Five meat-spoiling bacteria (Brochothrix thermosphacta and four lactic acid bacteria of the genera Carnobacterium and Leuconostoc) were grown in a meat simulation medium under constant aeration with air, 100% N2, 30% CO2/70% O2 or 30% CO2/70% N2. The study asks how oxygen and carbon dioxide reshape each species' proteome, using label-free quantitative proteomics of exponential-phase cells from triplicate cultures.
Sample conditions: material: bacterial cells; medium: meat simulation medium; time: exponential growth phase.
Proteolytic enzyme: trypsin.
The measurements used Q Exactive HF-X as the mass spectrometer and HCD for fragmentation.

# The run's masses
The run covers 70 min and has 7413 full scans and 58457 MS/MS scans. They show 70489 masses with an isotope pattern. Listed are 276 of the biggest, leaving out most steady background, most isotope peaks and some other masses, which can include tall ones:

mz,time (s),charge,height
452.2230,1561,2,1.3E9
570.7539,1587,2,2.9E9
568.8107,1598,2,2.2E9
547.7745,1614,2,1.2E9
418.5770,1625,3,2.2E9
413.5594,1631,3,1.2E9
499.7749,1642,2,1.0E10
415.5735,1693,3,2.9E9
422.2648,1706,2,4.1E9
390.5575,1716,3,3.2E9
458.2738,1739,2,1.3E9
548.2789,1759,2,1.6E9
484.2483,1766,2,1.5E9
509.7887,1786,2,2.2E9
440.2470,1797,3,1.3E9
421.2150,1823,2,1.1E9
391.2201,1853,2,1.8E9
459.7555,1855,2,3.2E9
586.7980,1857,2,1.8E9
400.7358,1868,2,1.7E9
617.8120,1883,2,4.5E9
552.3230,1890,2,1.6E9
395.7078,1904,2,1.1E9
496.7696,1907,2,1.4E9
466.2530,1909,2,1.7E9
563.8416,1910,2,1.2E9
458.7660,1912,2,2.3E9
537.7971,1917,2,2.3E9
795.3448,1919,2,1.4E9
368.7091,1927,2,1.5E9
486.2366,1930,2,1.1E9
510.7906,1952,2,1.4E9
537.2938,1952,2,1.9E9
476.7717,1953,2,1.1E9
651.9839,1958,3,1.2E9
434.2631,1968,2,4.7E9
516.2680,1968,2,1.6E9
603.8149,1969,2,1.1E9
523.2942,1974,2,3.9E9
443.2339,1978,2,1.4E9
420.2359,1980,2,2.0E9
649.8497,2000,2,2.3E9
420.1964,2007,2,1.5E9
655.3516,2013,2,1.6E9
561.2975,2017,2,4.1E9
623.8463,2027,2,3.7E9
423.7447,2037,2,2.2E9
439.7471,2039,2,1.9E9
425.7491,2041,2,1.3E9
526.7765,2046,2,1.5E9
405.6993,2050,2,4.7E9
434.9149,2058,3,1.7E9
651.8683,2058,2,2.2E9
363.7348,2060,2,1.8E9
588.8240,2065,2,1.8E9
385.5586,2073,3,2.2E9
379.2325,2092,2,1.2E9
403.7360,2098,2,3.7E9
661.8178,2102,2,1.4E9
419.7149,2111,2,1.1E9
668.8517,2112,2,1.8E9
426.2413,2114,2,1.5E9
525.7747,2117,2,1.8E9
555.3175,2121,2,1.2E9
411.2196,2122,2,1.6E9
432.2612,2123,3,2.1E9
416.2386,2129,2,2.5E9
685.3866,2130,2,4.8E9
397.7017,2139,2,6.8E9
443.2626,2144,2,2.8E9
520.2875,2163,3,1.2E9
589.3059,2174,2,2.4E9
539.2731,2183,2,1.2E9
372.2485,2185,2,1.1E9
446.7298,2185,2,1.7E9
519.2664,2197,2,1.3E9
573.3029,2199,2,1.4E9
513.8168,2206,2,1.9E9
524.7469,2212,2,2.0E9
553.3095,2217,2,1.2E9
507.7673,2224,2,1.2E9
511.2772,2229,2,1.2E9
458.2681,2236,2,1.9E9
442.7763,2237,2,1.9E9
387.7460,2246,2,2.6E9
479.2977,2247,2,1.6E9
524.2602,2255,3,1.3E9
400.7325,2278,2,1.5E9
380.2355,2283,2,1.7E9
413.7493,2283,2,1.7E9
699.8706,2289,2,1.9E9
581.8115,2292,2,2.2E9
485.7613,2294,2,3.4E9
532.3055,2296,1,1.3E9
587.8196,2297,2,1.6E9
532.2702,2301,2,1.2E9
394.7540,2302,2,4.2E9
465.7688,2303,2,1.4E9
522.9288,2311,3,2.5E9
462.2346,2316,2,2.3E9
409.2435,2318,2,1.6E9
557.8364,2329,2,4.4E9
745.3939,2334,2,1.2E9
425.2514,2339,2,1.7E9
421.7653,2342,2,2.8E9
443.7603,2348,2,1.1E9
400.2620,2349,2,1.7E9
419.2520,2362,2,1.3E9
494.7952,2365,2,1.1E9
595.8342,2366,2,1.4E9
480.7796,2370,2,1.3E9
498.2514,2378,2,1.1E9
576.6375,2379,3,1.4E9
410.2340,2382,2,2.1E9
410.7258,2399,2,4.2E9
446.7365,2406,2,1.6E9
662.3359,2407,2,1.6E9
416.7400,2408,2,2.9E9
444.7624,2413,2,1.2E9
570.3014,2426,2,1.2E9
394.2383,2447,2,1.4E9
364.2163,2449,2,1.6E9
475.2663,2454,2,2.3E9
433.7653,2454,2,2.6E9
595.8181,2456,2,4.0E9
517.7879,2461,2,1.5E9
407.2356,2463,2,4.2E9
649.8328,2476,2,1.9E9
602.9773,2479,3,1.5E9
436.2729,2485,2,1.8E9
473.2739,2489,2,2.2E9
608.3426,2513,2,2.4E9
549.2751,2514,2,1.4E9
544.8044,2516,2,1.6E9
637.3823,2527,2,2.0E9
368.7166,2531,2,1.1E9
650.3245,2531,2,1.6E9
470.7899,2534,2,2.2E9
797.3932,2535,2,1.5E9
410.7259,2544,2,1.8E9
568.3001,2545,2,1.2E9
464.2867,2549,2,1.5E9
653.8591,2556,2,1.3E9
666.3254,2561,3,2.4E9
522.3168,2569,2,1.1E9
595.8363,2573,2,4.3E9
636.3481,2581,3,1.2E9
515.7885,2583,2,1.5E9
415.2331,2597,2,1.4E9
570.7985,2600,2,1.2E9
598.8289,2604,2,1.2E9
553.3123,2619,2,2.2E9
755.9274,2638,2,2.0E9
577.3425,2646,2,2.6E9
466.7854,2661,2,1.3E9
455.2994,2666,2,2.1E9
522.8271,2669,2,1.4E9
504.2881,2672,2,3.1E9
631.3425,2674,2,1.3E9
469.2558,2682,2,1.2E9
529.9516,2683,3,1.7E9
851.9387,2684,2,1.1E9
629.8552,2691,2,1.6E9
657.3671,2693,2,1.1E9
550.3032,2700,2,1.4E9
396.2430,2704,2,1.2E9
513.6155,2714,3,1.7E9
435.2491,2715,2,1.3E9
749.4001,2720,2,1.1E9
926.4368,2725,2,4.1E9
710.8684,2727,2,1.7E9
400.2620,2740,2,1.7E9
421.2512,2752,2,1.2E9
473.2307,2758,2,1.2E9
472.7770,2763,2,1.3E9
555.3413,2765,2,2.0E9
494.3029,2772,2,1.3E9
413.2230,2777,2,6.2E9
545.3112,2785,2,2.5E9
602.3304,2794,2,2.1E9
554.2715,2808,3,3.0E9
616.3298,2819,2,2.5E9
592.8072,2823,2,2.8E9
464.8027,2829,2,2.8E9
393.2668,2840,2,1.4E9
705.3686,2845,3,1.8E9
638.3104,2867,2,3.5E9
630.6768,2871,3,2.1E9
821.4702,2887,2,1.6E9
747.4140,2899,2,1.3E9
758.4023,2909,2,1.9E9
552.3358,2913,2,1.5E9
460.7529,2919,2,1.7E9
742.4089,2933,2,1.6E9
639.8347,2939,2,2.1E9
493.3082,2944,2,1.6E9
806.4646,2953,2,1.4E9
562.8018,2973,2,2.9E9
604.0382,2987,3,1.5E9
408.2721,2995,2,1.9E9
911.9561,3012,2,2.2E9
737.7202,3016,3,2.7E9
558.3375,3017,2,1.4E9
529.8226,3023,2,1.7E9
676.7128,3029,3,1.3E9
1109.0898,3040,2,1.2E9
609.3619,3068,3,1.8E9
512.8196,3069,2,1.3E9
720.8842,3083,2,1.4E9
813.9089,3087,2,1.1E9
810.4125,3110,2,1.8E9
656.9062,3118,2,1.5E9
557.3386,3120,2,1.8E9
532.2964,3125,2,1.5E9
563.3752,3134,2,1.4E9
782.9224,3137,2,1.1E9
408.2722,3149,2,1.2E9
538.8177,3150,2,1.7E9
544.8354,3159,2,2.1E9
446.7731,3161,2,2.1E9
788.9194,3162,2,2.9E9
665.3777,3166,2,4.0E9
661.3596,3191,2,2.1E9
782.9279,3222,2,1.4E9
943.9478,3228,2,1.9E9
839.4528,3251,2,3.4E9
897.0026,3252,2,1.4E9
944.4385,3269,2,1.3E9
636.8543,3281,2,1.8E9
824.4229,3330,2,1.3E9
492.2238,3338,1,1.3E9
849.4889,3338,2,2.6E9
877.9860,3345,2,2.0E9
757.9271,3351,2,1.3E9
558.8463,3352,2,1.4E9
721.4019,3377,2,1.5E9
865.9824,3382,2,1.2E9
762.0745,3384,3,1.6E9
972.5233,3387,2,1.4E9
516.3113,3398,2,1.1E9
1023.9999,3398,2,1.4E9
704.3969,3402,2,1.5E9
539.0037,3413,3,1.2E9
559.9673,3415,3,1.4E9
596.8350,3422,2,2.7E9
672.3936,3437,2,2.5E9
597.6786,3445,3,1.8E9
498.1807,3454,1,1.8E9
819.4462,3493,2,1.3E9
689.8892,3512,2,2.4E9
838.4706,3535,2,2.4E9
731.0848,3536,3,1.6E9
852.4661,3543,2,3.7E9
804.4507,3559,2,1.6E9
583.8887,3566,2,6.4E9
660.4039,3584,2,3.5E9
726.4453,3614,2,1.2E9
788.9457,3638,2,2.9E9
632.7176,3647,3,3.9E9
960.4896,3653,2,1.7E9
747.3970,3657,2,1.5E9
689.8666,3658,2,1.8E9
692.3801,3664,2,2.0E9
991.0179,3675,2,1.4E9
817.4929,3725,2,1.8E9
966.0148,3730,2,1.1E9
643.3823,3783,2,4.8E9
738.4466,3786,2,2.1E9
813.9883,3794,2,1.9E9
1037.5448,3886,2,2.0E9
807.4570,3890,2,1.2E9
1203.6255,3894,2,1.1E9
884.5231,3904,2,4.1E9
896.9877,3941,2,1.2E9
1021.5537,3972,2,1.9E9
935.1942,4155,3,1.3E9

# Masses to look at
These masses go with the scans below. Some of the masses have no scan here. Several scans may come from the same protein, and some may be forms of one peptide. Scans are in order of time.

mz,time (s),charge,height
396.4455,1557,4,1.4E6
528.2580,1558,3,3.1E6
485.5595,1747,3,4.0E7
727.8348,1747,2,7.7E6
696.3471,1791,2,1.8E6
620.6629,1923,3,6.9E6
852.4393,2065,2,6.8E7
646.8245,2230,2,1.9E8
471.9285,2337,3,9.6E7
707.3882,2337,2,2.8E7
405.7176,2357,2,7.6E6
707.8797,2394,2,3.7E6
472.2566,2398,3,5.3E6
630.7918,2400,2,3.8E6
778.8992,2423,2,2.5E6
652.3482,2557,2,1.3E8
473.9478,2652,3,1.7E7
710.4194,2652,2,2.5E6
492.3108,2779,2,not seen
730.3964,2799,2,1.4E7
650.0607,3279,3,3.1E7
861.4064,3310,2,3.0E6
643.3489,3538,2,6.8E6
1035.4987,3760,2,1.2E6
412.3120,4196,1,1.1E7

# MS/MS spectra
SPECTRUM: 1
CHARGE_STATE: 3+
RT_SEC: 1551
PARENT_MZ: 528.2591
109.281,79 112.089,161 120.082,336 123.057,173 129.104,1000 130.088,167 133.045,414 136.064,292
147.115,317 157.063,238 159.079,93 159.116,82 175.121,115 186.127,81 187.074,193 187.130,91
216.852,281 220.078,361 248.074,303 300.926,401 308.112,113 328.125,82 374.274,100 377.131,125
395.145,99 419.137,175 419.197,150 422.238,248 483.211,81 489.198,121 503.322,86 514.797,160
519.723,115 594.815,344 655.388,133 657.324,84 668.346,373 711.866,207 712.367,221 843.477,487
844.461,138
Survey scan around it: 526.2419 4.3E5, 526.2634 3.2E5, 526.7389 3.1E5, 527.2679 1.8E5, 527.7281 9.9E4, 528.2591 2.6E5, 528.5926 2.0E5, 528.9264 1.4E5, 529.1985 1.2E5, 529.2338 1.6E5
Peak labels: 147.115: y1; 503.322: y4; 843.477: y7; 422.238: y7(2+); 514.797: y9(2+); 594.815: y10(2+); 668.346: y11(2+); 711.866: y12(2+); 248.074: b2; 395.145: b3; 483.211: b8(2+); 129.104: y1-H2O; 130.088: y1-NH3; 377.131: b3-H2O; 133.045: a1; 220.078: a2; 186.127: internal-GK; 308.112: internal-FC[Carbamidomethyl]; 120.082: F immonium; 712.367: y12(2+) 13C
Proposed peptide: C[Carbamidomethyl]SFC[Carbamidomethyl]GKPQDEVKK
ID confidence: 99%
Protein: ATP-dependent Clp protease ATP-binding subunit ClpX (clpX, A0A1D2K6L5)

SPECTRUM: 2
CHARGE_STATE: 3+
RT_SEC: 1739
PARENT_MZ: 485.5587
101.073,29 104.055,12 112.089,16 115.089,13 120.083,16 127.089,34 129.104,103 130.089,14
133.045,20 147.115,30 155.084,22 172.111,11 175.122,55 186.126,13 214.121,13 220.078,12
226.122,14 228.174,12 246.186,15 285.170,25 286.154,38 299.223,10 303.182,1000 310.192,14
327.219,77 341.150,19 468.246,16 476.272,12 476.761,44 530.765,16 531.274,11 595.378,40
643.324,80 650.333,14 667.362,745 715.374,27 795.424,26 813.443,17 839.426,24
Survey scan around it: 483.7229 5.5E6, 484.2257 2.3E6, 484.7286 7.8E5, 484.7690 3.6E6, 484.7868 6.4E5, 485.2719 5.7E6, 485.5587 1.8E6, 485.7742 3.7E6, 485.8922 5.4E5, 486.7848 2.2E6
Against scan 1, this peptide measures about 128.10 Da lighter. Shared peaks include scan 1's y1. Shifted by that mass, divided by the ion's charge: that scan's y7 to 715.374 (y6 here), y10(2+) to 530.765 (y9(2+) here).
Peak labels: 147.115: y1; 246.186: y2; 715.374: y6; 530.765: y9(2+); 133.045: a1; 220.078: a2; 120.083: F immonium
Proposed peptide: C[Carbamidomethyl]SFC[Carbamidomethyl]GKPQDEVK
ID confidence: 90%
Protein: ATP-dependent Clp protease ATP-binding subunit ClpX (clpX, A0A1D2K6L5)

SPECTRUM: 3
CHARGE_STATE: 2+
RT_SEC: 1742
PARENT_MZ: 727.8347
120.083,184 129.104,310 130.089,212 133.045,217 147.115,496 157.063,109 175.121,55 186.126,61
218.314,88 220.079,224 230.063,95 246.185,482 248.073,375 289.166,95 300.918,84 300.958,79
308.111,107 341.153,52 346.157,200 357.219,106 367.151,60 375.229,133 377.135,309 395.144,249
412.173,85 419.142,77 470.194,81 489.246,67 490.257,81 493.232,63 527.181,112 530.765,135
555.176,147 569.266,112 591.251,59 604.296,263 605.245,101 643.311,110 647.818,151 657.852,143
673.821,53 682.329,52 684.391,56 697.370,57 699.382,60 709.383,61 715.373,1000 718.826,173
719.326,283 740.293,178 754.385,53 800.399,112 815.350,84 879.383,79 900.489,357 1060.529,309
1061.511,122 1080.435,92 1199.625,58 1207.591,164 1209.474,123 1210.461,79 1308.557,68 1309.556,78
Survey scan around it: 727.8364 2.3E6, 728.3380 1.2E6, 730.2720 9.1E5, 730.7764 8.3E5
Same neutral mass as scan 2, at another charge and at about the same time. The peaks in common include scan 2's y1, y2, y6 and y9(2+).
Peak labels: 147.115: y1; 246.185: y2; 375.229: y3; 490.257: y4; 715.373: y6; 900.489: y8; 1060.529: y9; 530.765: y9(2+); 1207.591: y10; 604.296: y10(2+); 647.818: y11(2+); 248.073: b2; 395.144: b3; 555.176: b4; 740.293: b6; 1080.435: b9; 1209.474: b10; 605.245: b10(2+); 1308.557: b11; 129.104: y1-H2O; 130.089: y1-NH3; 357.219: y3-H2O; 230.063: b2-H2O; 377.135: b3-H2O; 133.045: a1; 220.079: a2; 367.151: a3; 527.181: a4; 718.826: precursor-H2O(2+); 719.326: precursor-NH3(2+); 186.126: internal-GK; 308.111: internal-FC[Carbamidomethyl]; 346.157: internal-C[Carbamidomethyl]GK; 470.194: internal-PQDE; 493.232: internal-FC[Carbamidomethyl]GK; 569.266: internal-PQDEV; 120.083: F immonium; 1309.556: b11 13C
Proposed peptide: C[Carbamidomethyl]SFC[Carbamidomethyl]GKPQDEVK
ID confidence: 99%
Protein: ATP-dependent Clp protease ATP-binding subunit ClpX (clpX, A0A1D2K6L5)

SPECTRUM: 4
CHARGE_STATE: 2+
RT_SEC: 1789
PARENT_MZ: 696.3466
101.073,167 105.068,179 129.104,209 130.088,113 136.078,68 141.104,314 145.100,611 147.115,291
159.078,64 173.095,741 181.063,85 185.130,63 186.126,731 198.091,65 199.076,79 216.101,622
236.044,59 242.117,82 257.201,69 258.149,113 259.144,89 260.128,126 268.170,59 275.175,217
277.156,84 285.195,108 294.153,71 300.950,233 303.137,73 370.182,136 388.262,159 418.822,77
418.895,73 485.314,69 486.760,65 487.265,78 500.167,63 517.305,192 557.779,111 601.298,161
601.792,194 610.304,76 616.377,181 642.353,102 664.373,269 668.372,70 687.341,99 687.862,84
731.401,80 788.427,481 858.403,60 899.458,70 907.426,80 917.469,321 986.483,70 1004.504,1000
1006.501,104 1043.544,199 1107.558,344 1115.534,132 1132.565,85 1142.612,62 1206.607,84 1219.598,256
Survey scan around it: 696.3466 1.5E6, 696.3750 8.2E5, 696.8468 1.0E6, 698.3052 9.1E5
Peak labels: 147.115: y1; 275.175: y2; 388.262: y3; 517.305: y4; 616.377: y5; 731.401: y6; 788.427: y7; 917.469: y8; 1004.504: y9; 1132.565: y10; 1219.598: y11; 610.304: y11(2+); 173.095: b2; 260.128: b3; 129.104: y1-H2O; 130.088: y1-NH3; 258.149: y2-NH3; 899.458: y8-H2O; 1115.534: y10-NH3; 557.779: y10-H2O(2+); 601.298: y11-H2O(2+); 601.792: y11-NH3(2+); 242.117: b3-H2O; 370.182: b4-H2O; 145.100: a2; 687.341: precursor-H2O(2+); 159.078: internal-AS; 198.091: internal-SQ-H2O; 216.101: internal-SQ; 303.137: internal-SQS; 101.073: Q immonium
Proposed peptide: TASQSEGDVELQK
ID confidence: 99%
Protein: ATP-dependent Clp protease ATP-binding subunit ClpX (clpX, A0A1D2K6L5)

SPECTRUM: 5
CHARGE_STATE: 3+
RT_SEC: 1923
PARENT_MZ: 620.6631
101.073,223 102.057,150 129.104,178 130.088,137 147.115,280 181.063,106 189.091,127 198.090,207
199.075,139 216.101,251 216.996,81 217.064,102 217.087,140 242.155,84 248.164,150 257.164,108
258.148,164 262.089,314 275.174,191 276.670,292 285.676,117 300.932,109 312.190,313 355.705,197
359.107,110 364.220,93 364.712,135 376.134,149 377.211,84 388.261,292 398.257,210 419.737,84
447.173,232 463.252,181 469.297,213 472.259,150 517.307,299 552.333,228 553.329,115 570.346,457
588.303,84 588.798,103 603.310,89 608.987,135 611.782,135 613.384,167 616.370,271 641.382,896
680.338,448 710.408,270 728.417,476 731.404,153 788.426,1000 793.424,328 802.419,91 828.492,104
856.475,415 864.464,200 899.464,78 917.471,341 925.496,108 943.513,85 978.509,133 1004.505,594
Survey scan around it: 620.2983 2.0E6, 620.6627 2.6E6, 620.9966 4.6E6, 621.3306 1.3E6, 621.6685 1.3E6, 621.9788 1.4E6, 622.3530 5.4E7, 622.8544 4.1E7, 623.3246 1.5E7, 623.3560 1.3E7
Relative to scan 4, the neutral mass is about 468.29 Da heavier. Recurring here: that scan's y2, y3, y4, y5, y6, y7, y8 and y9. Shifted by that mass: that scan's b2 to 641.382 (b6 here), b3 to 728.417 (b7 here).
Peak labels: 147.115: y1; 275.174: y2; 388.261: y3; 517.307: y4; 616.370: y5; 731.404: y6; 788.426: y7; 917.471: y8; 1004.505: y9; 398.257: b3; 469.297: b4; 570.346: b5; 285.676: b5(2+); 641.382: b6; 728.417: b7; 364.712: b7(2+); 856.475: b8; 943.513: b9; 472.259: b9(2+); 129.104: y1-H2O; 130.088: y1-NH3; 257.164: y2-H2O; 258.148: y2-NH3; 899.464: y8-H2O; 552.333: b5-H2O; 276.670: b5-H2O(2+); 312.190: b6-H2O(2+); 710.408: b7-H2O; 355.705: b7-H2O(2+); 419.737: b8-H2O(2+); 925.496: b9-H2O; 463.252: b9-H2O(2+); 613.384: a6; 189.091: internal-SE-CO; 198.090: internal-SQ-H2O; 199.075: internal-SE-H2O; 216.101: internal-SQ; 217.087: internal-SE; 242.155: internal-IQ; 101.073: Q immonium; 102.057: E immonium
Proposed peptide: RIQATASQSEGDVELQK
ID confidence: 99%
Protein: ATP-dependent Clp protease ATP-binding subunit ClpX (clpX, A0A1D2K6L5)
Probably mixed in: M[Oxidation]NNALGM[Oxidation]VETK, 2+, precursor 620.30. Ions: 248.164: y2; 262.089: b2; 376.134: b3; 377.211: y3; 447.173: b4; 680.338: y6; 793.424: y7; 864.464: y8; 978.509: y9

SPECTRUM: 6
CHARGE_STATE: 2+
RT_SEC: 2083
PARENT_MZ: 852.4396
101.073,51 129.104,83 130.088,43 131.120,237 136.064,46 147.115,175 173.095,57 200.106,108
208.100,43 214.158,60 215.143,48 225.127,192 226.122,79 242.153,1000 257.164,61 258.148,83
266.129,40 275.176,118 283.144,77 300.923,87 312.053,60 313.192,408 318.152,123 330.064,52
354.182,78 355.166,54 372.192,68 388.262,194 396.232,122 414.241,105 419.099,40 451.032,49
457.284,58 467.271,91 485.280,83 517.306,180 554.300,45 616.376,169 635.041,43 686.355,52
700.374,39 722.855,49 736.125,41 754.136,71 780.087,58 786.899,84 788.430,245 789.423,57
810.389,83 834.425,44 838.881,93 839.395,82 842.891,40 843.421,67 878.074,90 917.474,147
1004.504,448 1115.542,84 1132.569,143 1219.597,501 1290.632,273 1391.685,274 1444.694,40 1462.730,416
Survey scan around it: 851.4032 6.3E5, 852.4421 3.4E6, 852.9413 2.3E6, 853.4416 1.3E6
Relative to scan 5, this peptide measures about 156.10 Da lighter. Recurring here: scan 5's y1, y2, y3, y4, y5, y7, y8 and y9. Shifted by that mass: that scan's b3 to 242.153 (b2 here), b4 to 313.192 (b3 here), b5 to 414.241 (b4 here), b6 to 485.280 (b5 here), b8 to 700.374 (b7 here).
Peak labels: 147.115: y1; 275.176: y2; 388.262: y3; 517.306: y4; 616.376: y5; 788.430: y7; 917.474: y8; 1004.504: y9; 1132.569: y10; 1219.597: y11; 1290.632: y12; 1391.685: y13; 1462.730: y14; 242.153: b2; 313.192: b3; 414.241: b4; 485.280: b5; 700.374: b7; 129.104: y1-H2O; 130.088: y1-NH3; 257.164: y2-H2O; 258.148: y2-NH3; 1115.542: y10-NH3; 722.855: y14-H2O(2+); 225.127: b2-NH3; 396.232: b4-H2O; 467.271: b5-H2O; 554.300: b6-H2O; 214.158: a2; 457.284: a5; 173.095: internal-AT; 200.106: internal-QA; 372.192: internal-QATA; 101.073: Q immonium
Proposed peptide: IQATASQSEGDVELQK
ID confidence: 99%
Protein: ATP-dependent Clp protease ATP-binding subunit ClpX (clpX, A0A1D2K6L5)

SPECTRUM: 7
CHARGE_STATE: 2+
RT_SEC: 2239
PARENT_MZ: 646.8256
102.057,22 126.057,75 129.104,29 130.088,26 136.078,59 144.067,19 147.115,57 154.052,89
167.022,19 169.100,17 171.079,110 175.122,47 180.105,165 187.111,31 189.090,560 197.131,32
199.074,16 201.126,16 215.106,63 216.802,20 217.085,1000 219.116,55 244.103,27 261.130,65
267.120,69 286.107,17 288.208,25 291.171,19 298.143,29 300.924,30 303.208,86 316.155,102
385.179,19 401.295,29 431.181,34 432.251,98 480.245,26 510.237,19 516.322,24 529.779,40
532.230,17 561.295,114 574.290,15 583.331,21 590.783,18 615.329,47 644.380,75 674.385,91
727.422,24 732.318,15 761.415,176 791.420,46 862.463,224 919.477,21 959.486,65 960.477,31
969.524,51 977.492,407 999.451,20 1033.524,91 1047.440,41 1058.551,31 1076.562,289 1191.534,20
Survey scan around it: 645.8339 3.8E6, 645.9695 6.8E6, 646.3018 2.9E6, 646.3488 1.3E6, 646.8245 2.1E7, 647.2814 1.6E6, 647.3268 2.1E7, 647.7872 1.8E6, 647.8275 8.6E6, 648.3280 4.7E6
Peak labels: 147.115: y1; 303.208: y3; 432.251: y4; 561.295: y5; 674.385: y6; 761.415: y7; 862.463: y8; 977.492: y9; 1076.562: y10; 217.085: b2; 316.155: b3; 431.181: b4; 532.230: b5; 129.104: y1-H2O; 130.088: y1-NH3; 959.486: y9-H2O; 480.245: y9-H2O(2+); 1058.551: y10-H2O; 529.779: y10-H2O(2+); 199.074: b2-H2O; 298.143: b3-H2O; 189.090: a2; 187.111: internal-VD-CO; 201.126: internal-SI; 215.106: internal-VD; 102.057: E immonium
Proposed peptide: SEVDTSIEEGVK
ID confidence: 99%
Protein: DNA-binding response regulator (BTBSAS_60094, A0A1D2KG87)

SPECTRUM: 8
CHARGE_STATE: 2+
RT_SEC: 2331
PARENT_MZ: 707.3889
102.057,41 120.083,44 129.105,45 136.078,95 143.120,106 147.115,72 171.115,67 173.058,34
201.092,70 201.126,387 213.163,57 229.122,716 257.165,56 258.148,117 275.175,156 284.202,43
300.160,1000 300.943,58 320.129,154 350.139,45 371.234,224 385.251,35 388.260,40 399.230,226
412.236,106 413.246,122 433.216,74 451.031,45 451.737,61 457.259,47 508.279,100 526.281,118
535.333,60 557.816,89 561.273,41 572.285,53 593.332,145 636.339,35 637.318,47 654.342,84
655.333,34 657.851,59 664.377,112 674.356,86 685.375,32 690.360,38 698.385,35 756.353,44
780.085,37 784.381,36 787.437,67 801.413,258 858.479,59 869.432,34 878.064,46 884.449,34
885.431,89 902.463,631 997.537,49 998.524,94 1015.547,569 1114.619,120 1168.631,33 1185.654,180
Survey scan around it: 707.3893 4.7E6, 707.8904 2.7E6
Peak labels: 147.115: y1; 275.175: y2; 412.236: y3; 526.281: y4; 654.342: y5; 801.413: y6; 902.463: y7; 451.737: y7(2+); 1015.547: y8; 508.279: y8(2+); 1114.619: y9; 557.816: y9(2+); 1185.654: y10; 593.332: y10(2+); 657.851: y11(2+); 229.122: b2; 300.160: b3; 399.230: b4; 129.105: y1-H2O; 257.165: y2-H2O; 258.148: y2-NH3; 637.318: y5-NH3; 784.381: y6-NH3; 884.449: y7-H2O; 885.431: y7-NH3; 997.537: y8-H2O; 998.524: y8-NH3; 1168.631: y10-NH3; 201.126: a2; 371.234: a4; 698.385: precursor-H2O(2+); 143.120: internal-AV-CO; 171.115: internal-AV; 213.163: internal-VL; 284.202: internal-AVL; 385.251: internal-AVLT; 413.246: internal-EAVL; 102.057: E immonium; 120.083: F immonium
Proposed peptide: VEAVLTFQNHQK
ID confidence: 99%
Protein: DNA-binding response regulator (BTBSAS_60094, A0A1D2KG87)

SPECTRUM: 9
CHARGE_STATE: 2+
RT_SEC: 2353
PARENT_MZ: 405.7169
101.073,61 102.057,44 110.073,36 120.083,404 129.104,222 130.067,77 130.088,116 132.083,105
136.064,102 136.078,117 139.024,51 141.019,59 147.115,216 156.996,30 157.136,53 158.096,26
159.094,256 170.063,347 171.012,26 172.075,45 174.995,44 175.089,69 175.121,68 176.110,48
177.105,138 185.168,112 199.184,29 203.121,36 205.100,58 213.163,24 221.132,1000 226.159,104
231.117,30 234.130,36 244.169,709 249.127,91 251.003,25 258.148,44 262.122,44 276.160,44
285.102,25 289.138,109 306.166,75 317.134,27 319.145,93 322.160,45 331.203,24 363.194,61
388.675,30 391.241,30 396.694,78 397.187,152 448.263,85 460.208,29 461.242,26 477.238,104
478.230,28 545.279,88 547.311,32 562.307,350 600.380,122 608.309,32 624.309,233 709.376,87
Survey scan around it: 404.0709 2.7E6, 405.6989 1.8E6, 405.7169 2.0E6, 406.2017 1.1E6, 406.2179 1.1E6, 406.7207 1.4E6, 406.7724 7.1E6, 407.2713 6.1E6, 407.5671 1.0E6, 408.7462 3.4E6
Peak labels: 147.115: y1; 244.169: y2; 391.241: y3; 448.263: y4; 562.307: y5; 709.376: y6; 249.127: b2; 129.104: y1-H2O; 130.088: y1-NH3; 226.159: y2-H2O; 545.279: y5-NH3; 231.117: b2-H2O; 221.132: a2; 172.075: internal-NG; 177.105: internal-GF-CO; 205.100: internal-GF; 262.122: internal-FN; 319.145: internal-FNG; 120.083: F immonium
Proposed peptide: TFNGFPK
ID confidence: 99%
Protein: UPF0637 protein CNY62_02315 (CNY62_02315, A0A1D2LTP5)

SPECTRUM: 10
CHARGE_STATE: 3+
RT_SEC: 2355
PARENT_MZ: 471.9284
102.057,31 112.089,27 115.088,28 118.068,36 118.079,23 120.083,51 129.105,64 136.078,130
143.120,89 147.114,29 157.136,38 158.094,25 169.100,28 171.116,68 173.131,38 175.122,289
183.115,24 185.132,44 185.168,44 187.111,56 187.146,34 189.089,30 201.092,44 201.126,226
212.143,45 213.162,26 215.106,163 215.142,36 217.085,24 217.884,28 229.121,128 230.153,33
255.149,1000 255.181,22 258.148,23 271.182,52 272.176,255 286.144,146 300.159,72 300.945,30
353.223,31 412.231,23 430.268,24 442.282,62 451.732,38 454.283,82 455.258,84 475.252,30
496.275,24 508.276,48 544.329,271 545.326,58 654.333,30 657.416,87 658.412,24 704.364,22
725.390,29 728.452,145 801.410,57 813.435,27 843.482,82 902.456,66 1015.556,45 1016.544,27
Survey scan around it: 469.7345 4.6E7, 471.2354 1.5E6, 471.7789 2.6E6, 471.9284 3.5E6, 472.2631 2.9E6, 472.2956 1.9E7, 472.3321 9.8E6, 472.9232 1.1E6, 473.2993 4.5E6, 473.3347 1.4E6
Same neutral mass as scan 8, in a different charge state and at about the same time. Recurring here: that scan's y1, y3, y5, y6, y7, y7(2+), y8 and y8(2+).
Peak labels: 147.114: y1; 412.231: y3; 654.333: y5; 801.410: y6; 902.456: y7; 451.732: y7(2+); 1015.556: y8; 508.276: y8(2+); 229.121: b2; 300.159: b3; 129.105: y1-H2O; 258.148: y2-NH3; 201.126: a2; 102.057: E immonium; 120.083: F immonium
Proposed peptide: VEAVLTFQNHQK
ID confidence: 99%
Protein: DNA-binding response regulator (BTBSAS_60094, A0A1D2KG87)

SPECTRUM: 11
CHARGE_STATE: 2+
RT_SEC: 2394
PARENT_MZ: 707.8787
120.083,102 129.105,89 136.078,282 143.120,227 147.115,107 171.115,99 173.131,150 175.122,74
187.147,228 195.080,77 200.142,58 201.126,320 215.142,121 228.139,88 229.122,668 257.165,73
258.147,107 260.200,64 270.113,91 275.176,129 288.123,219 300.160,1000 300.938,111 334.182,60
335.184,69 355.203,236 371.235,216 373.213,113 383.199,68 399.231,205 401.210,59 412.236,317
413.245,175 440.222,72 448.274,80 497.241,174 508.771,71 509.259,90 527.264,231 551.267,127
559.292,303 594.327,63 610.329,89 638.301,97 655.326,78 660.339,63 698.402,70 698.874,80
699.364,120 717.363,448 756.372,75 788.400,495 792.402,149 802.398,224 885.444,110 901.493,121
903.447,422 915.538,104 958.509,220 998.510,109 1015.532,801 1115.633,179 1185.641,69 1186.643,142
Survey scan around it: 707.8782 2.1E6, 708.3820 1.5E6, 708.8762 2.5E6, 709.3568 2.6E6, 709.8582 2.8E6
Compared with scan 10, this peptide measures about 0.98 Da heavier. Shared peaks include that scan's b2, b3, y1 and y3. Shifted by that mass, divided by the ion's charge: scan 10's y5 to 655.326, y6 to 802.398, y7 to 903.447, y8(2+) to 508.771.
Peak labels: 147.115: y1; 275.176: y2; 412.236: y3; 527.264: y4; 655.326: y5; 802.398: y6; 903.447: y7; 508.771: y8(2+); 1186.643: y10; 229.122: b2; 300.160: b3; 399.231: b4; 129.105: y1-H2O; 257.165: y2-H2O; 258.147: y2-NH3; 638.301: y5-NH3; 885.444: y7-H2O; 201.126: a2; 371.235: a4; 698.874: precursor-H2O(2+); 699.364: precursor-NH3(2+); 413.245: internal-EAVL; 120.083: F immonium
Proposed peptide: VEAVLTFQN[Deamidated]HQK
ID confidence: 98%
Protein: DNA-binding response regulator (BTBSAS_60094, A0A1D2KG87)

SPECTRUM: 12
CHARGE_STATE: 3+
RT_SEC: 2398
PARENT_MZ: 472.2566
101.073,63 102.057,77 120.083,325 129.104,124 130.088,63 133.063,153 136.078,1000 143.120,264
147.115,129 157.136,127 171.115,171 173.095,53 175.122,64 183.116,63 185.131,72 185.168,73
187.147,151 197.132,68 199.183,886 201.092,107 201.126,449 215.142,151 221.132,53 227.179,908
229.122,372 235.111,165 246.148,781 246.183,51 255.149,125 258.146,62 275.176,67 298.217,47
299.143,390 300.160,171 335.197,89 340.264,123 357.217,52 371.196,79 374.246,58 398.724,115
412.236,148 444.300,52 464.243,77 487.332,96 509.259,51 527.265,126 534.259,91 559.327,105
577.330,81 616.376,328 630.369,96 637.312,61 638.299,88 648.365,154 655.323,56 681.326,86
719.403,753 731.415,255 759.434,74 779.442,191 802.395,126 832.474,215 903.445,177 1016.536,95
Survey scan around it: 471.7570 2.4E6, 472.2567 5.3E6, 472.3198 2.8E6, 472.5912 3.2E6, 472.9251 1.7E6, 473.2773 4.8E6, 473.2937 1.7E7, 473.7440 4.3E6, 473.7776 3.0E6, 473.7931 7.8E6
Same neutral mass as scan 11, at another charge and at about the same time. The peaks in common include that scan's b3, y1, y2, y3, y4, y5, y6 and y7.
Peak labels: 147.115: y1; 275.176: y2; 412.236: y3; 527.265: y4; 655.323: y5; 802.395: y6; 903.445: y7; 1016.536: y8; 229.122: b2; 300.160: b3; 129.104: y1-H2O; 130.088: y1-NH3; 258.146: y2-NH3; 638.299: y5-NH3; 201.126: a2; 101.073: Q immonium; 102.057: E immonium; 120.083: F immonium
Proposed peptide: VEAVLTFQN[Deamidated]HQK
ID confidence: 99%
Protein: DNA-binding response regulator (BTBSAS_60094, A0A1D2KG87)

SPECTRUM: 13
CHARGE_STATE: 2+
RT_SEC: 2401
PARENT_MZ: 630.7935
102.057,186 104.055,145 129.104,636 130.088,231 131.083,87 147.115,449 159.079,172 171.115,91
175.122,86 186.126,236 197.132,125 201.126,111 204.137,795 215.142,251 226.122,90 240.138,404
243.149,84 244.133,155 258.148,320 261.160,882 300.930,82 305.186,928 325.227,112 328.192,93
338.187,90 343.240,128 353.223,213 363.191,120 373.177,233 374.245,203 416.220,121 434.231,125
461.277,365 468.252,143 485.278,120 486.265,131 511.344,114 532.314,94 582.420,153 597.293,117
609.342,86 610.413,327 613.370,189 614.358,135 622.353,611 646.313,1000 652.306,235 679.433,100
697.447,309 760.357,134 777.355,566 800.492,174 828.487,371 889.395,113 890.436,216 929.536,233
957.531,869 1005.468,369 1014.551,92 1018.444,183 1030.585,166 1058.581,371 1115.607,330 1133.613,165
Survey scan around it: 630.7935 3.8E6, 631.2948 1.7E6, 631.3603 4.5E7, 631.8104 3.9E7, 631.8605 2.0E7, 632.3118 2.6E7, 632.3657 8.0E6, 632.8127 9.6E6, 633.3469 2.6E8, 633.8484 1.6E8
Peak labels: 175.122: y1; 338.187: y2; 597.293: y4; 760.357: y5; 889.395: y6; 1018.444: y7; 102.057: a1; 215.142: a2
Proposed peptide: EIEEYC[Carbamidomethyl]VYR
ID confidence: 90%
Protein: Putative TetR family transcriptional regulator (BTBSAS_140061, A0A1D2KRU2)
Probably mixed in: RIGALVSMETGK, 2+, precursor 631.36. Ions: 147.115: y1; 204.137: y2; 305.186: y3; 434.231: y4; 511.344: b5; 610.413: b6; 652.306: y6; 697.447: b7; 828.487: b8; 957.531: b9; 1058.581: b10; 1115.607: b11

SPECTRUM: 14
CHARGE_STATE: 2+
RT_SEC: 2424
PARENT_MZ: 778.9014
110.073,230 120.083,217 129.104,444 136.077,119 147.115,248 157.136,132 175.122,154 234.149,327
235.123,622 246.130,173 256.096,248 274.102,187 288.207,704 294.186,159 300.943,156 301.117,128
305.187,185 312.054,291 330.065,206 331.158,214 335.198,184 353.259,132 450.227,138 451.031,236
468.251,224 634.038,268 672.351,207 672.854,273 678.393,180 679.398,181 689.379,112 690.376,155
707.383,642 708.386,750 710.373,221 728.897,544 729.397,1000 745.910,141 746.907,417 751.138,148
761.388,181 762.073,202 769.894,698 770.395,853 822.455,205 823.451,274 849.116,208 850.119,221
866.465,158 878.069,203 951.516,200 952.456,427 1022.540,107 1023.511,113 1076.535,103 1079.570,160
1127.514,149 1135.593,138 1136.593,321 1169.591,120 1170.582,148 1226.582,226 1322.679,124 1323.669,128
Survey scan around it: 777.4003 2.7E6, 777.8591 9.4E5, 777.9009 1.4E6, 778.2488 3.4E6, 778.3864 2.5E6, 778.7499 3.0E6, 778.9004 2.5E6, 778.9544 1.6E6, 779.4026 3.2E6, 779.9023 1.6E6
Peak labels: 147.115: y1; 234.149: y2; 335.198: y3; 450.227: y4; 1322.679: y11; 710.373: y12(2+); 235.123: b2; 1323.669: b11; 129.104: y1-H2O; 331.158: b3-H2O; 769.894: precursor-H2O(2+); 770.395: precursor-NH3(2+); 110.073: H immonium; 120.083: F immonium
Proposed peptide: HPNQEFIQIDTSK
ID confidence: 99%
Protein: ATP-dependent Clp protease ATP-binding subunit ClpX (clpX, A0A1D2K6L5)

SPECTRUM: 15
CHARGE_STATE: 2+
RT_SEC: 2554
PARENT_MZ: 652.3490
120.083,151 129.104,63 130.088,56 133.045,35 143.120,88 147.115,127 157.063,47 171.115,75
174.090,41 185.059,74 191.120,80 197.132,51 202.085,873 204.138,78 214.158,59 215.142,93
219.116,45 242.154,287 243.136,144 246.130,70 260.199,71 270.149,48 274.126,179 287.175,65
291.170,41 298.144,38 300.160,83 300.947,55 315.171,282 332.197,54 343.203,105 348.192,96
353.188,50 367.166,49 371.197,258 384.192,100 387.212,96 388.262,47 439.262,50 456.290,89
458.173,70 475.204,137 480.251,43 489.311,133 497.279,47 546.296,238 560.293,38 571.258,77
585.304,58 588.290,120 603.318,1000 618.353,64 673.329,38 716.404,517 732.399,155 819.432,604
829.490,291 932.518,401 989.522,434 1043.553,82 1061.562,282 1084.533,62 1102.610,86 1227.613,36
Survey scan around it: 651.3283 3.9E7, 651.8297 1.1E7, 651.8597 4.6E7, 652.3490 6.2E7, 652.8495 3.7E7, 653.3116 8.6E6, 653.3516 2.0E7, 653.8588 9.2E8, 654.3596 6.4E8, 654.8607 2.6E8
Peak labels: 147.115: y1; 204.138: y2; 291.170: y3; 348.192: y4; 546.296: y6; 603.318: y7; 716.404: y8; 829.490: y9; 989.522: y10; 1102.610: y11; 202.085: b2; 315.171: b3; 475.204: b4; 588.290: b5; 129.104: y1-H2O; 130.088: y1-NH3; 585.304: y7-H2O; 185.059: b2-NH3; 298.144: b3-NH3; 458.173: b4-NH3; 571.258: b5-NH3; 174.090: a2; 287.175: a3; 560.293: a5; 143.120: internal-IG-CO; 171.115: internal-IG; 246.130: internal-IC[Carbamidomethyl]-CO; 274.126: internal-IC[Carbamidomethyl]; 387.212: internal-IC[Carbamidomethyl]L; 133.045: C(cam) immonium
Proposed peptide: SNIC[Carbamidomethyl]LIGPTGSGK
ID confidence: 99%
Protein: ATP-dependent Clp protease ATP-binding subunit ClpX (clpX, A0A1D2K6L5)

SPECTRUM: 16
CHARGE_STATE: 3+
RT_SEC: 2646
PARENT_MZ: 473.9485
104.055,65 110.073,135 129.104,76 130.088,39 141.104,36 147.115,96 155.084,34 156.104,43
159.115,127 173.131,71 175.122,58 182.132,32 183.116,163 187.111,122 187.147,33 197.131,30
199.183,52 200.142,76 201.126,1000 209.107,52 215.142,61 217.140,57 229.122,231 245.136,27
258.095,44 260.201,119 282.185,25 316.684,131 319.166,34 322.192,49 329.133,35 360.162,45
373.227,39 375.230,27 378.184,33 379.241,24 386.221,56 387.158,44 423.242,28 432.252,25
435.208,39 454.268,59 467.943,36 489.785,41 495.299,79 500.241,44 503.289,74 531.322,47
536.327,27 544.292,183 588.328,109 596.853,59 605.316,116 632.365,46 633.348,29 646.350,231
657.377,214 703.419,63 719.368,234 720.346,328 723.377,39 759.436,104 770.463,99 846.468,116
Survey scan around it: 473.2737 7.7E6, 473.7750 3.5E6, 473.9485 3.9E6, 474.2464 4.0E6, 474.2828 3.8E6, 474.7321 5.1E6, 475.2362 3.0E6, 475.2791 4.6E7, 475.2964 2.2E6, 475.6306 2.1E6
Peak labels: 175.122: y1; 386.221: y3; 544.292: y5; 657.377: y6; 770.463: y7; 454.268: y8(2+); 489.785: y9(2+); 596.853: y11(2+); 495.299: b5-H2O; 632.365: b6-H2O; 633.348: b6-NH3; 316.684: b6-H2O(2+); 373.227: b7-H2O(2+); 200.142: a2; 467.943: precursor-H2O(3+); 322.192: internal-LAH; 423.242: internal-TLAH; 110.073: H immonium
Proposed peptide: QVTLAHIIASPNR
ID confidence: 99%
Protein: BMC domain-containing protein (eutS, A0A1D2KX41)

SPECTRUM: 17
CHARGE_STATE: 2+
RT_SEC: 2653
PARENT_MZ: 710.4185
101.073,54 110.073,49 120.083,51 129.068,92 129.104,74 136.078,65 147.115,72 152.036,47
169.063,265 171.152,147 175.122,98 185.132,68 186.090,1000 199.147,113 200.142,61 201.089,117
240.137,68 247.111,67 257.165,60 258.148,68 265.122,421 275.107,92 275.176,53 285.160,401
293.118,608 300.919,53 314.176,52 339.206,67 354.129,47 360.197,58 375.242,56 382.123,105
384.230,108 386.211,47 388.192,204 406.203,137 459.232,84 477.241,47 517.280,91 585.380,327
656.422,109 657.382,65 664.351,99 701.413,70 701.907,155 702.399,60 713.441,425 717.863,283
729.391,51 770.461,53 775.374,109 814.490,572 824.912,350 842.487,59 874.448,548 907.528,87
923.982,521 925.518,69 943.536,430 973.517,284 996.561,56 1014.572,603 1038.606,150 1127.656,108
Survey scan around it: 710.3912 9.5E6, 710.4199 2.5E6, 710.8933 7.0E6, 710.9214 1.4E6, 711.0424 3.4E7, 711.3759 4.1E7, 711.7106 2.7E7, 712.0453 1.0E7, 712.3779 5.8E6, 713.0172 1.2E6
Same neutral mass as scan 16, in a different charge state and at about the same time. The peaks in common include that scan's y1, y3 and y7.
Peak labels: 175.122: y1; 386.211: y3; 770.461: y7; 907.528: y8; 101.073: a1; 200.142: a2; 701.413: precursor-H2O(2+); 701.907: precursor-NH3(2+); 110.073: H immonium
Proposed peptide: QVTLAHIIASPNR
ID confidence: 90%
Protein: BMC domain-containing protein (eutS, A0A1D2KX41)

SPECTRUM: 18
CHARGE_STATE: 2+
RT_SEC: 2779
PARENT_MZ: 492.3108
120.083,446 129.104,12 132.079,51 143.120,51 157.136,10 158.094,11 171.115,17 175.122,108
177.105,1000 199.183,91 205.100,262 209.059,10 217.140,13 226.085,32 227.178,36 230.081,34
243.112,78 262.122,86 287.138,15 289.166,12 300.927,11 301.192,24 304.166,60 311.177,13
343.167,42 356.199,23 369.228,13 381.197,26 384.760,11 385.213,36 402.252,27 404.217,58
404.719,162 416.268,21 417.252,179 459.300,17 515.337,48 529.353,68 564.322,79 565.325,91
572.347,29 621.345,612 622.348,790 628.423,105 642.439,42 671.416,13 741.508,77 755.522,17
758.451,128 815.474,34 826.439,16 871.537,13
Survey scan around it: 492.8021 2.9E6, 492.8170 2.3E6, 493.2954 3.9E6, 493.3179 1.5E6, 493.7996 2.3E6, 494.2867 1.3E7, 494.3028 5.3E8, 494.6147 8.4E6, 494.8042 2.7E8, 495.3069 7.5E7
Peak labels: 175.122: y1; 289.166: y2; 402.252: y3; 515.337: y4; 628.423: y5; 741.508: y6; 243.112: b2; 356.199: b3; 158.094: y1-NH3; 226.085: b2-NH3
Proposed peptide: NQILLLNR
ID confidence: 90%
Protein: 8-oxo-dGTP diphosphatase (BTBSAS_10069, A0A1D2LEI1)
Probably mixed in: LLSVTGIGPK, 2+, precursor 492.82. Ions: 227.178: b2; 301.192: y3; 572.347: y6; 671.416: y7; 758.451: y8; 871.537: y9

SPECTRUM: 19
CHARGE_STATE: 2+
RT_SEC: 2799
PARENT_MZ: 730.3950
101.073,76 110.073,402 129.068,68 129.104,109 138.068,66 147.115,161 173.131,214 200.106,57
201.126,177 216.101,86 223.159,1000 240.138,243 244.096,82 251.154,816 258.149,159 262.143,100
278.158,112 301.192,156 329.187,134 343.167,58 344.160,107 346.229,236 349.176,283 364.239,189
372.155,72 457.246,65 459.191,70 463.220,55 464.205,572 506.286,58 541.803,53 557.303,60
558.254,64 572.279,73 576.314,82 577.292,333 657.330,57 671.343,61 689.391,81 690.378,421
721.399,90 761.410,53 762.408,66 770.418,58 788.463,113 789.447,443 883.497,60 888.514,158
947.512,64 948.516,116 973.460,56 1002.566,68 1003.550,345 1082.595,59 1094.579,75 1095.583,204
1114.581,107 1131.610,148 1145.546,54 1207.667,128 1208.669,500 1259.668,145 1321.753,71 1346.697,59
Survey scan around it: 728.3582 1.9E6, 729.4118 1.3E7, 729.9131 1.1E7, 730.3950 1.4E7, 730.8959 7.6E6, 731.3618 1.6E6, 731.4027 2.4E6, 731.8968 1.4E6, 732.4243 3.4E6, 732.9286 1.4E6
Peak labels: 147.115: y1; 262.143: y2; 349.176: y3; 464.205: y4; 577.292: y5; 690.378: y6; 789.447: y7; 888.514: y8; 1003.550: y9; 1131.610: y10; 1259.668: y12; 1346.697: y13; 201.126: b2; 258.149: b3; 329.187: b4; 457.246: b5; 572.279: b6; 671.343: b7; 770.418: b8; 883.497: b9; 129.104: y1-H2O; 1114.581: y10-NH3; 557.303: y10-H2O(2+); 240.138: b3-H2O; 1094.579: b11-NH3; 173.131: a2; 301.192: a4; 721.399: precursor-H2O(2+); 129.068: internal-GA; 200.106: internal-AQ; 216.101: internal-SGA; 244.096: internal-QD; 343.167: internal-QDV; 344.160: internal-SGAQ; 372.155: internal-GAQD; 101.073: Q immonium
Proposed peptide: LSGAQDVVLLN[Deamidated]SDK
ID confidence: 98%
Protein: DNA-binding response regulator (BTBSAS_60094, A0A1D2KG87)

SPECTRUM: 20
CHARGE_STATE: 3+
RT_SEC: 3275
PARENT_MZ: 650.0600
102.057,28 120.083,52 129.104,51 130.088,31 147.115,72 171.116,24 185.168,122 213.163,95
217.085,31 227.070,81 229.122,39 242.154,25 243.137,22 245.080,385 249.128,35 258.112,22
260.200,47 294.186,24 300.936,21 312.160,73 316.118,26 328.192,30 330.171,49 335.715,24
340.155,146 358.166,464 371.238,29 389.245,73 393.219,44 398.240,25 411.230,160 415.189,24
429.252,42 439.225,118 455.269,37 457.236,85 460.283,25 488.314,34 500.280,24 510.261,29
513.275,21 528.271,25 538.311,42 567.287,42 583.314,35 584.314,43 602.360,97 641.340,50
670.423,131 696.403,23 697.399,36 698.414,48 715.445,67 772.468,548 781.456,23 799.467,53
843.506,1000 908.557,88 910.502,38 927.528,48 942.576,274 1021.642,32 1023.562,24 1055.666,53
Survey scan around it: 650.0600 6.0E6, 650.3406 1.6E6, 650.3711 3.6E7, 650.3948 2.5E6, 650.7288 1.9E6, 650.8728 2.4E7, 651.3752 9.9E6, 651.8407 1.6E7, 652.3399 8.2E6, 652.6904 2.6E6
Peak labels: 147.115: y1; 389.245: y3; 460.283: y4; 670.423: y6; 335.715: y6(2+); 799.467: y7; 927.528: y8; 213.163: b2; 698.414: b6; 398.240: b7(2+); 908.557: b8; 1021.642: b9; 129.104: y1-H2O; 130.088: y1-NH3; 371.238: y3-H2O; 781.456: y7-H2O; 910.502: y8-NH3; 185.168: a2; 102.057: E immonium
Proposed peptide: VILKDEPLLQEPLALEK
ID confidence: 98%
Protein: UPF0637 protein CNY62_02315 (CNY62_02315, A0A1D2LTP5)
Probably mixed in: EDLVAGLNVELK, 2+, precursor 650.37. Ions: 245.080: b2; 260.200: y2; 358.166: b3; 457.236: b4; 488.314: y4; 528.271: b5; 602.360: y5; 715.445: y6; 772.468: y7; 843.506: y8; 942.576: y9; 1055.666: y10

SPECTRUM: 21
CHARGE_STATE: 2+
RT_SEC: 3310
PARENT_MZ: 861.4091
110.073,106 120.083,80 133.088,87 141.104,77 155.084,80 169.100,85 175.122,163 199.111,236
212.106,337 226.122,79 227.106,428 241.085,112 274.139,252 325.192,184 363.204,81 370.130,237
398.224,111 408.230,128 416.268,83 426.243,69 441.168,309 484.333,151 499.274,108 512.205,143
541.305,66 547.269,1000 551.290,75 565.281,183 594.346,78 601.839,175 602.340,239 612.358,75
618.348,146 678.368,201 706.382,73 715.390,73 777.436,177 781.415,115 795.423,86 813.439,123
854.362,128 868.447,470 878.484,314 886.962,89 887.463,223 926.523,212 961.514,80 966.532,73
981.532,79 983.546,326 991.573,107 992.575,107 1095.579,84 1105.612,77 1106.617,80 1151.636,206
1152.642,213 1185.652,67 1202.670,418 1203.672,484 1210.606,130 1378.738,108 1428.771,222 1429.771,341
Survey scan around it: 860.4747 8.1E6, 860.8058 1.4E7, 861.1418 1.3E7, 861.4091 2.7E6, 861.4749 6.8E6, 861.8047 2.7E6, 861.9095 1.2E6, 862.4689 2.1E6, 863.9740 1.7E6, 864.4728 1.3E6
Peak labels: 175.122: y1; 416.268: y3; 618.348: y5; 781.415: y6; 868.447: y7; 981.532: y8; 1095.579: y9; 1210.606: y10; 241.085: b2; 370.130: b3; 441.168: b4; 512.205: b5; 854.362: b8
Proposed peptide: [Gln->pyro-Glu]-QEEAADNISYAMQLR
ID confidence: 99%
Protein: DNA-binding response regulator (BTBSAS_60094, A0A1D2KG87)

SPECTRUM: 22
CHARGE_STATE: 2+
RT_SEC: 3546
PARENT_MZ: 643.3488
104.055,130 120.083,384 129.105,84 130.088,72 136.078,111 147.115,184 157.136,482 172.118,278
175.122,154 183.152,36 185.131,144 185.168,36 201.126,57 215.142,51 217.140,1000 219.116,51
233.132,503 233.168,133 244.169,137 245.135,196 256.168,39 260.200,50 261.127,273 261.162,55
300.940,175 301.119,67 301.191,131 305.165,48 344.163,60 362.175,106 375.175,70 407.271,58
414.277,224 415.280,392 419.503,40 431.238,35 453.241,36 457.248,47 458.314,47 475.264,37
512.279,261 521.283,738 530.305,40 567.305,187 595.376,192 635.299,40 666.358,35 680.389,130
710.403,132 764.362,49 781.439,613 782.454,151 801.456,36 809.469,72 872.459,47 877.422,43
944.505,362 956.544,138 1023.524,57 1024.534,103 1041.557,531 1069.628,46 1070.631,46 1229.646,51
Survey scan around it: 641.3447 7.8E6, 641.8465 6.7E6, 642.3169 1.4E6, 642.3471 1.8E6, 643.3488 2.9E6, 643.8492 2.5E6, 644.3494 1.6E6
Peak labels: 147.115: y1; 260.200: y2; 407.271: y3; 567.305: y4; 680.389: y5; 781.439: y6; 944.505: y7; 1041.557: y8; 521.283: y8(2+); 245.135: b2; 129.105: y1-H2O; 130.088: y1-NH3; 1024.534: y8-NH3; 512.279: y8-H2O(2+); 217.140: a2; 215.142: internal-TI; 233.132: internal-PY-CO; 233.168: internal-FL-CO; 261.127: internal-PY; 261.162: internal-FL; 344.163: internal-PYT-H2O; 362.175: internal-PYT; 375.175: internal-TIC[Carbamidomethyl]; 475.264: internal-LPYT; 635.299: internal-PYTIC[Carbamidomethyl]; 104.055: M immonium; 120.083: F immonium; 136.078: Y immonium
Proposed peptide: MLPYTIC[Carbamidomethyl]FLK
ID confidence: 99%
Protein: 8-oxo-dGTP diphosphatase (BTBSAS_10069, A0A1D2LEI1)

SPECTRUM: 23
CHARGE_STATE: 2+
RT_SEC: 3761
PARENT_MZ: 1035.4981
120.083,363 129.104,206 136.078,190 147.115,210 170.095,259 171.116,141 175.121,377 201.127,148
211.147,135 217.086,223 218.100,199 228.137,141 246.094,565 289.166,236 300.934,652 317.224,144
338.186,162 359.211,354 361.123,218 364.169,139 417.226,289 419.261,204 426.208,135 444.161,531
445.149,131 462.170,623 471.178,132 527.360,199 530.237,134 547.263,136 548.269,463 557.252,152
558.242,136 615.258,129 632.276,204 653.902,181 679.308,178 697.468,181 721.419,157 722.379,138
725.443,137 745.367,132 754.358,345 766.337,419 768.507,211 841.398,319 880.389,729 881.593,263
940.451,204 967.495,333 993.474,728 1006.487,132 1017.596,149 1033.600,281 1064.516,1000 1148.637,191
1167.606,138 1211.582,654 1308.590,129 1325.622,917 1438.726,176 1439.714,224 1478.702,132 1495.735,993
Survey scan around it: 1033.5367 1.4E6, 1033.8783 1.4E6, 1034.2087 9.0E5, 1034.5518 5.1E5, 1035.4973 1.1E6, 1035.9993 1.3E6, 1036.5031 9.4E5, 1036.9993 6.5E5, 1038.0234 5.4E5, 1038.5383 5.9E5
Peak labels: 175.121: y1; 289.166: y2; 417.226: y3; 548.269: y4; 679.308: y5; 766.337: y6; 880.389: y7; 993.474: y8; 1064.516: y9; 1211.582: y10; 1325.622: y11; 1438.726: y12; 1495.735: y13; 246.094: b2; 361.123: b3; 462.170: b4; 632.276: b6; 745.367: b7; 1006.487: b9; 1308.590: y11-NH3; 1478.702: y13-NH3; 444.161: b4-H2O; 445.149: b4-NH3; 557.252: b5-H2O; 615.258: b6-NH3; 841.398: b8-H2O; 218.100: a2; 171.116: internal-LG; 217.086: internal-DT; 228.137: internal-LN; 120.083: F immonium
Proposed peptide: NMDTLGLNFALNSMMQNR
ID confidence: 99%
Protein: DNA-binding response regulator (BTBSAS_60094, A0A1D2KG87)

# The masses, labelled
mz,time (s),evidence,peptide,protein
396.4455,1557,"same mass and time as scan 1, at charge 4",C[Carbamidomethyl]SFC[Carbamidomethyl]GKPQDEVKK,clpX
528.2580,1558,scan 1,C[Carbamidomethyl]SFC[Carbamidomethyl]GKPQDEVKK,clpX
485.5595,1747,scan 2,C[Carbamidomethyl]SFC[Carbamidomethyl]GKPQDEVK,clpX
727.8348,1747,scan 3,C[Carbamidomethyl]SFC[Carbamidomethyl]GKPQDEVK,clpX
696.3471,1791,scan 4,TASQSEGDVELQK,clpX
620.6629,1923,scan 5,RIQATASQSEGDVELQK,clpX
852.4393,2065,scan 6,IQATASQSEGDVELQK,clpX
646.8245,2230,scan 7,SEVDTSIEEGVK,DNA-binding response regulator (A0A1D2KG87)
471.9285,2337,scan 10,VEAVLTFQNHQK,DNA-binding response regulator (A0A1D2KG87)
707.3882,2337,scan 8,VEAVLTFQNHQK,DNA-binding response regulator (A0A1D2KG87)
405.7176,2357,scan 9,TFNGFPK,UPF0637 protein CNY62_02315 (A0A1D2LTP5)
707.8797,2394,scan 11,VEAVLTFQN[Deamidated]HQK,DNA-binding response regulator (A0A1D2KG87)
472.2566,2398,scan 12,VEAVLTFQN[Deamidated]HQK,DNA-binding response regulator (A0A1D2KG87)
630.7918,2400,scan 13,EIEEYC[Carbamidomethyl]VYR,Putative TetR family transcriptional regulator (A0A1D2KRU2)
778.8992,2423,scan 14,HPNQEFIQIDTSK,clpX
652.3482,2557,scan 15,SNIC[Carbamidomethyl]LIGPTGSGK,clpX
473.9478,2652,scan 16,QVTLAHIIASPNR,eutS
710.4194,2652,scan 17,QVTLAHIIASPNR,eutS
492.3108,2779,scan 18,NQILLLNR,8-oxo-dGTP diphosphatase (A0A1D2LEI1)
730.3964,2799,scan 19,LSGAQDVVLLN[Deamidated]SDK,DNA-binding response regulator (A0A1D2KG87)
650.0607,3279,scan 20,VILKDEPLLQEPLALEK,UPF0637 protein CNY62_02315 (A0A1D2LTP5)
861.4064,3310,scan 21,[Gln->pyro-Glu]-QEEAADNISYAMQLR,DNA-binding response regulator (A0A1D2KG87)
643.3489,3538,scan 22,MLPYTIC[Carbamidomethyl]FLK,8-oxo-dGTP diphosphatase (A0A1D2LEI1)
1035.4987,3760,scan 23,NMDTLGLNFALNSMMQNR,DNA-binding response regulator (A0A1D2KG87)
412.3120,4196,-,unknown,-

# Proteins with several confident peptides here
- Scans 1, 2, 3, 4, 5, 6, 14 and 15: 7 peptides of ATP-dependent Clp protease ATP-binding subunit ClpX (clpX, A0A1D2K6L5). These scans cover residues 12-24, 95-124 and 229-241 of its 417 residues.
- Scans 7, 8, 10, 11, 12, 19, 21 and 23: 5 peptides of DNA-binding response regulator (BTBSAS_60094, A0A1D2KG87). These scans cover residues 42-55, 82-93, 99-116, 131-145 and 194-205 of its 207 residues.
- Scans 9 and 20: 2 peptides of UPF0637 protein CNY62_02315 (CNY62_02315, A0A1D2LTP5). These scans cover residues 2-8 and 170-186 of its 205 residues.
- Scans 18 and 22: 2 peptides of 8-oxo-dGTP diphosphatase (BTBSAS_10069, A0A1D2LEI1). These scans cover residues 1-10 and 13-20 of its 154 residues.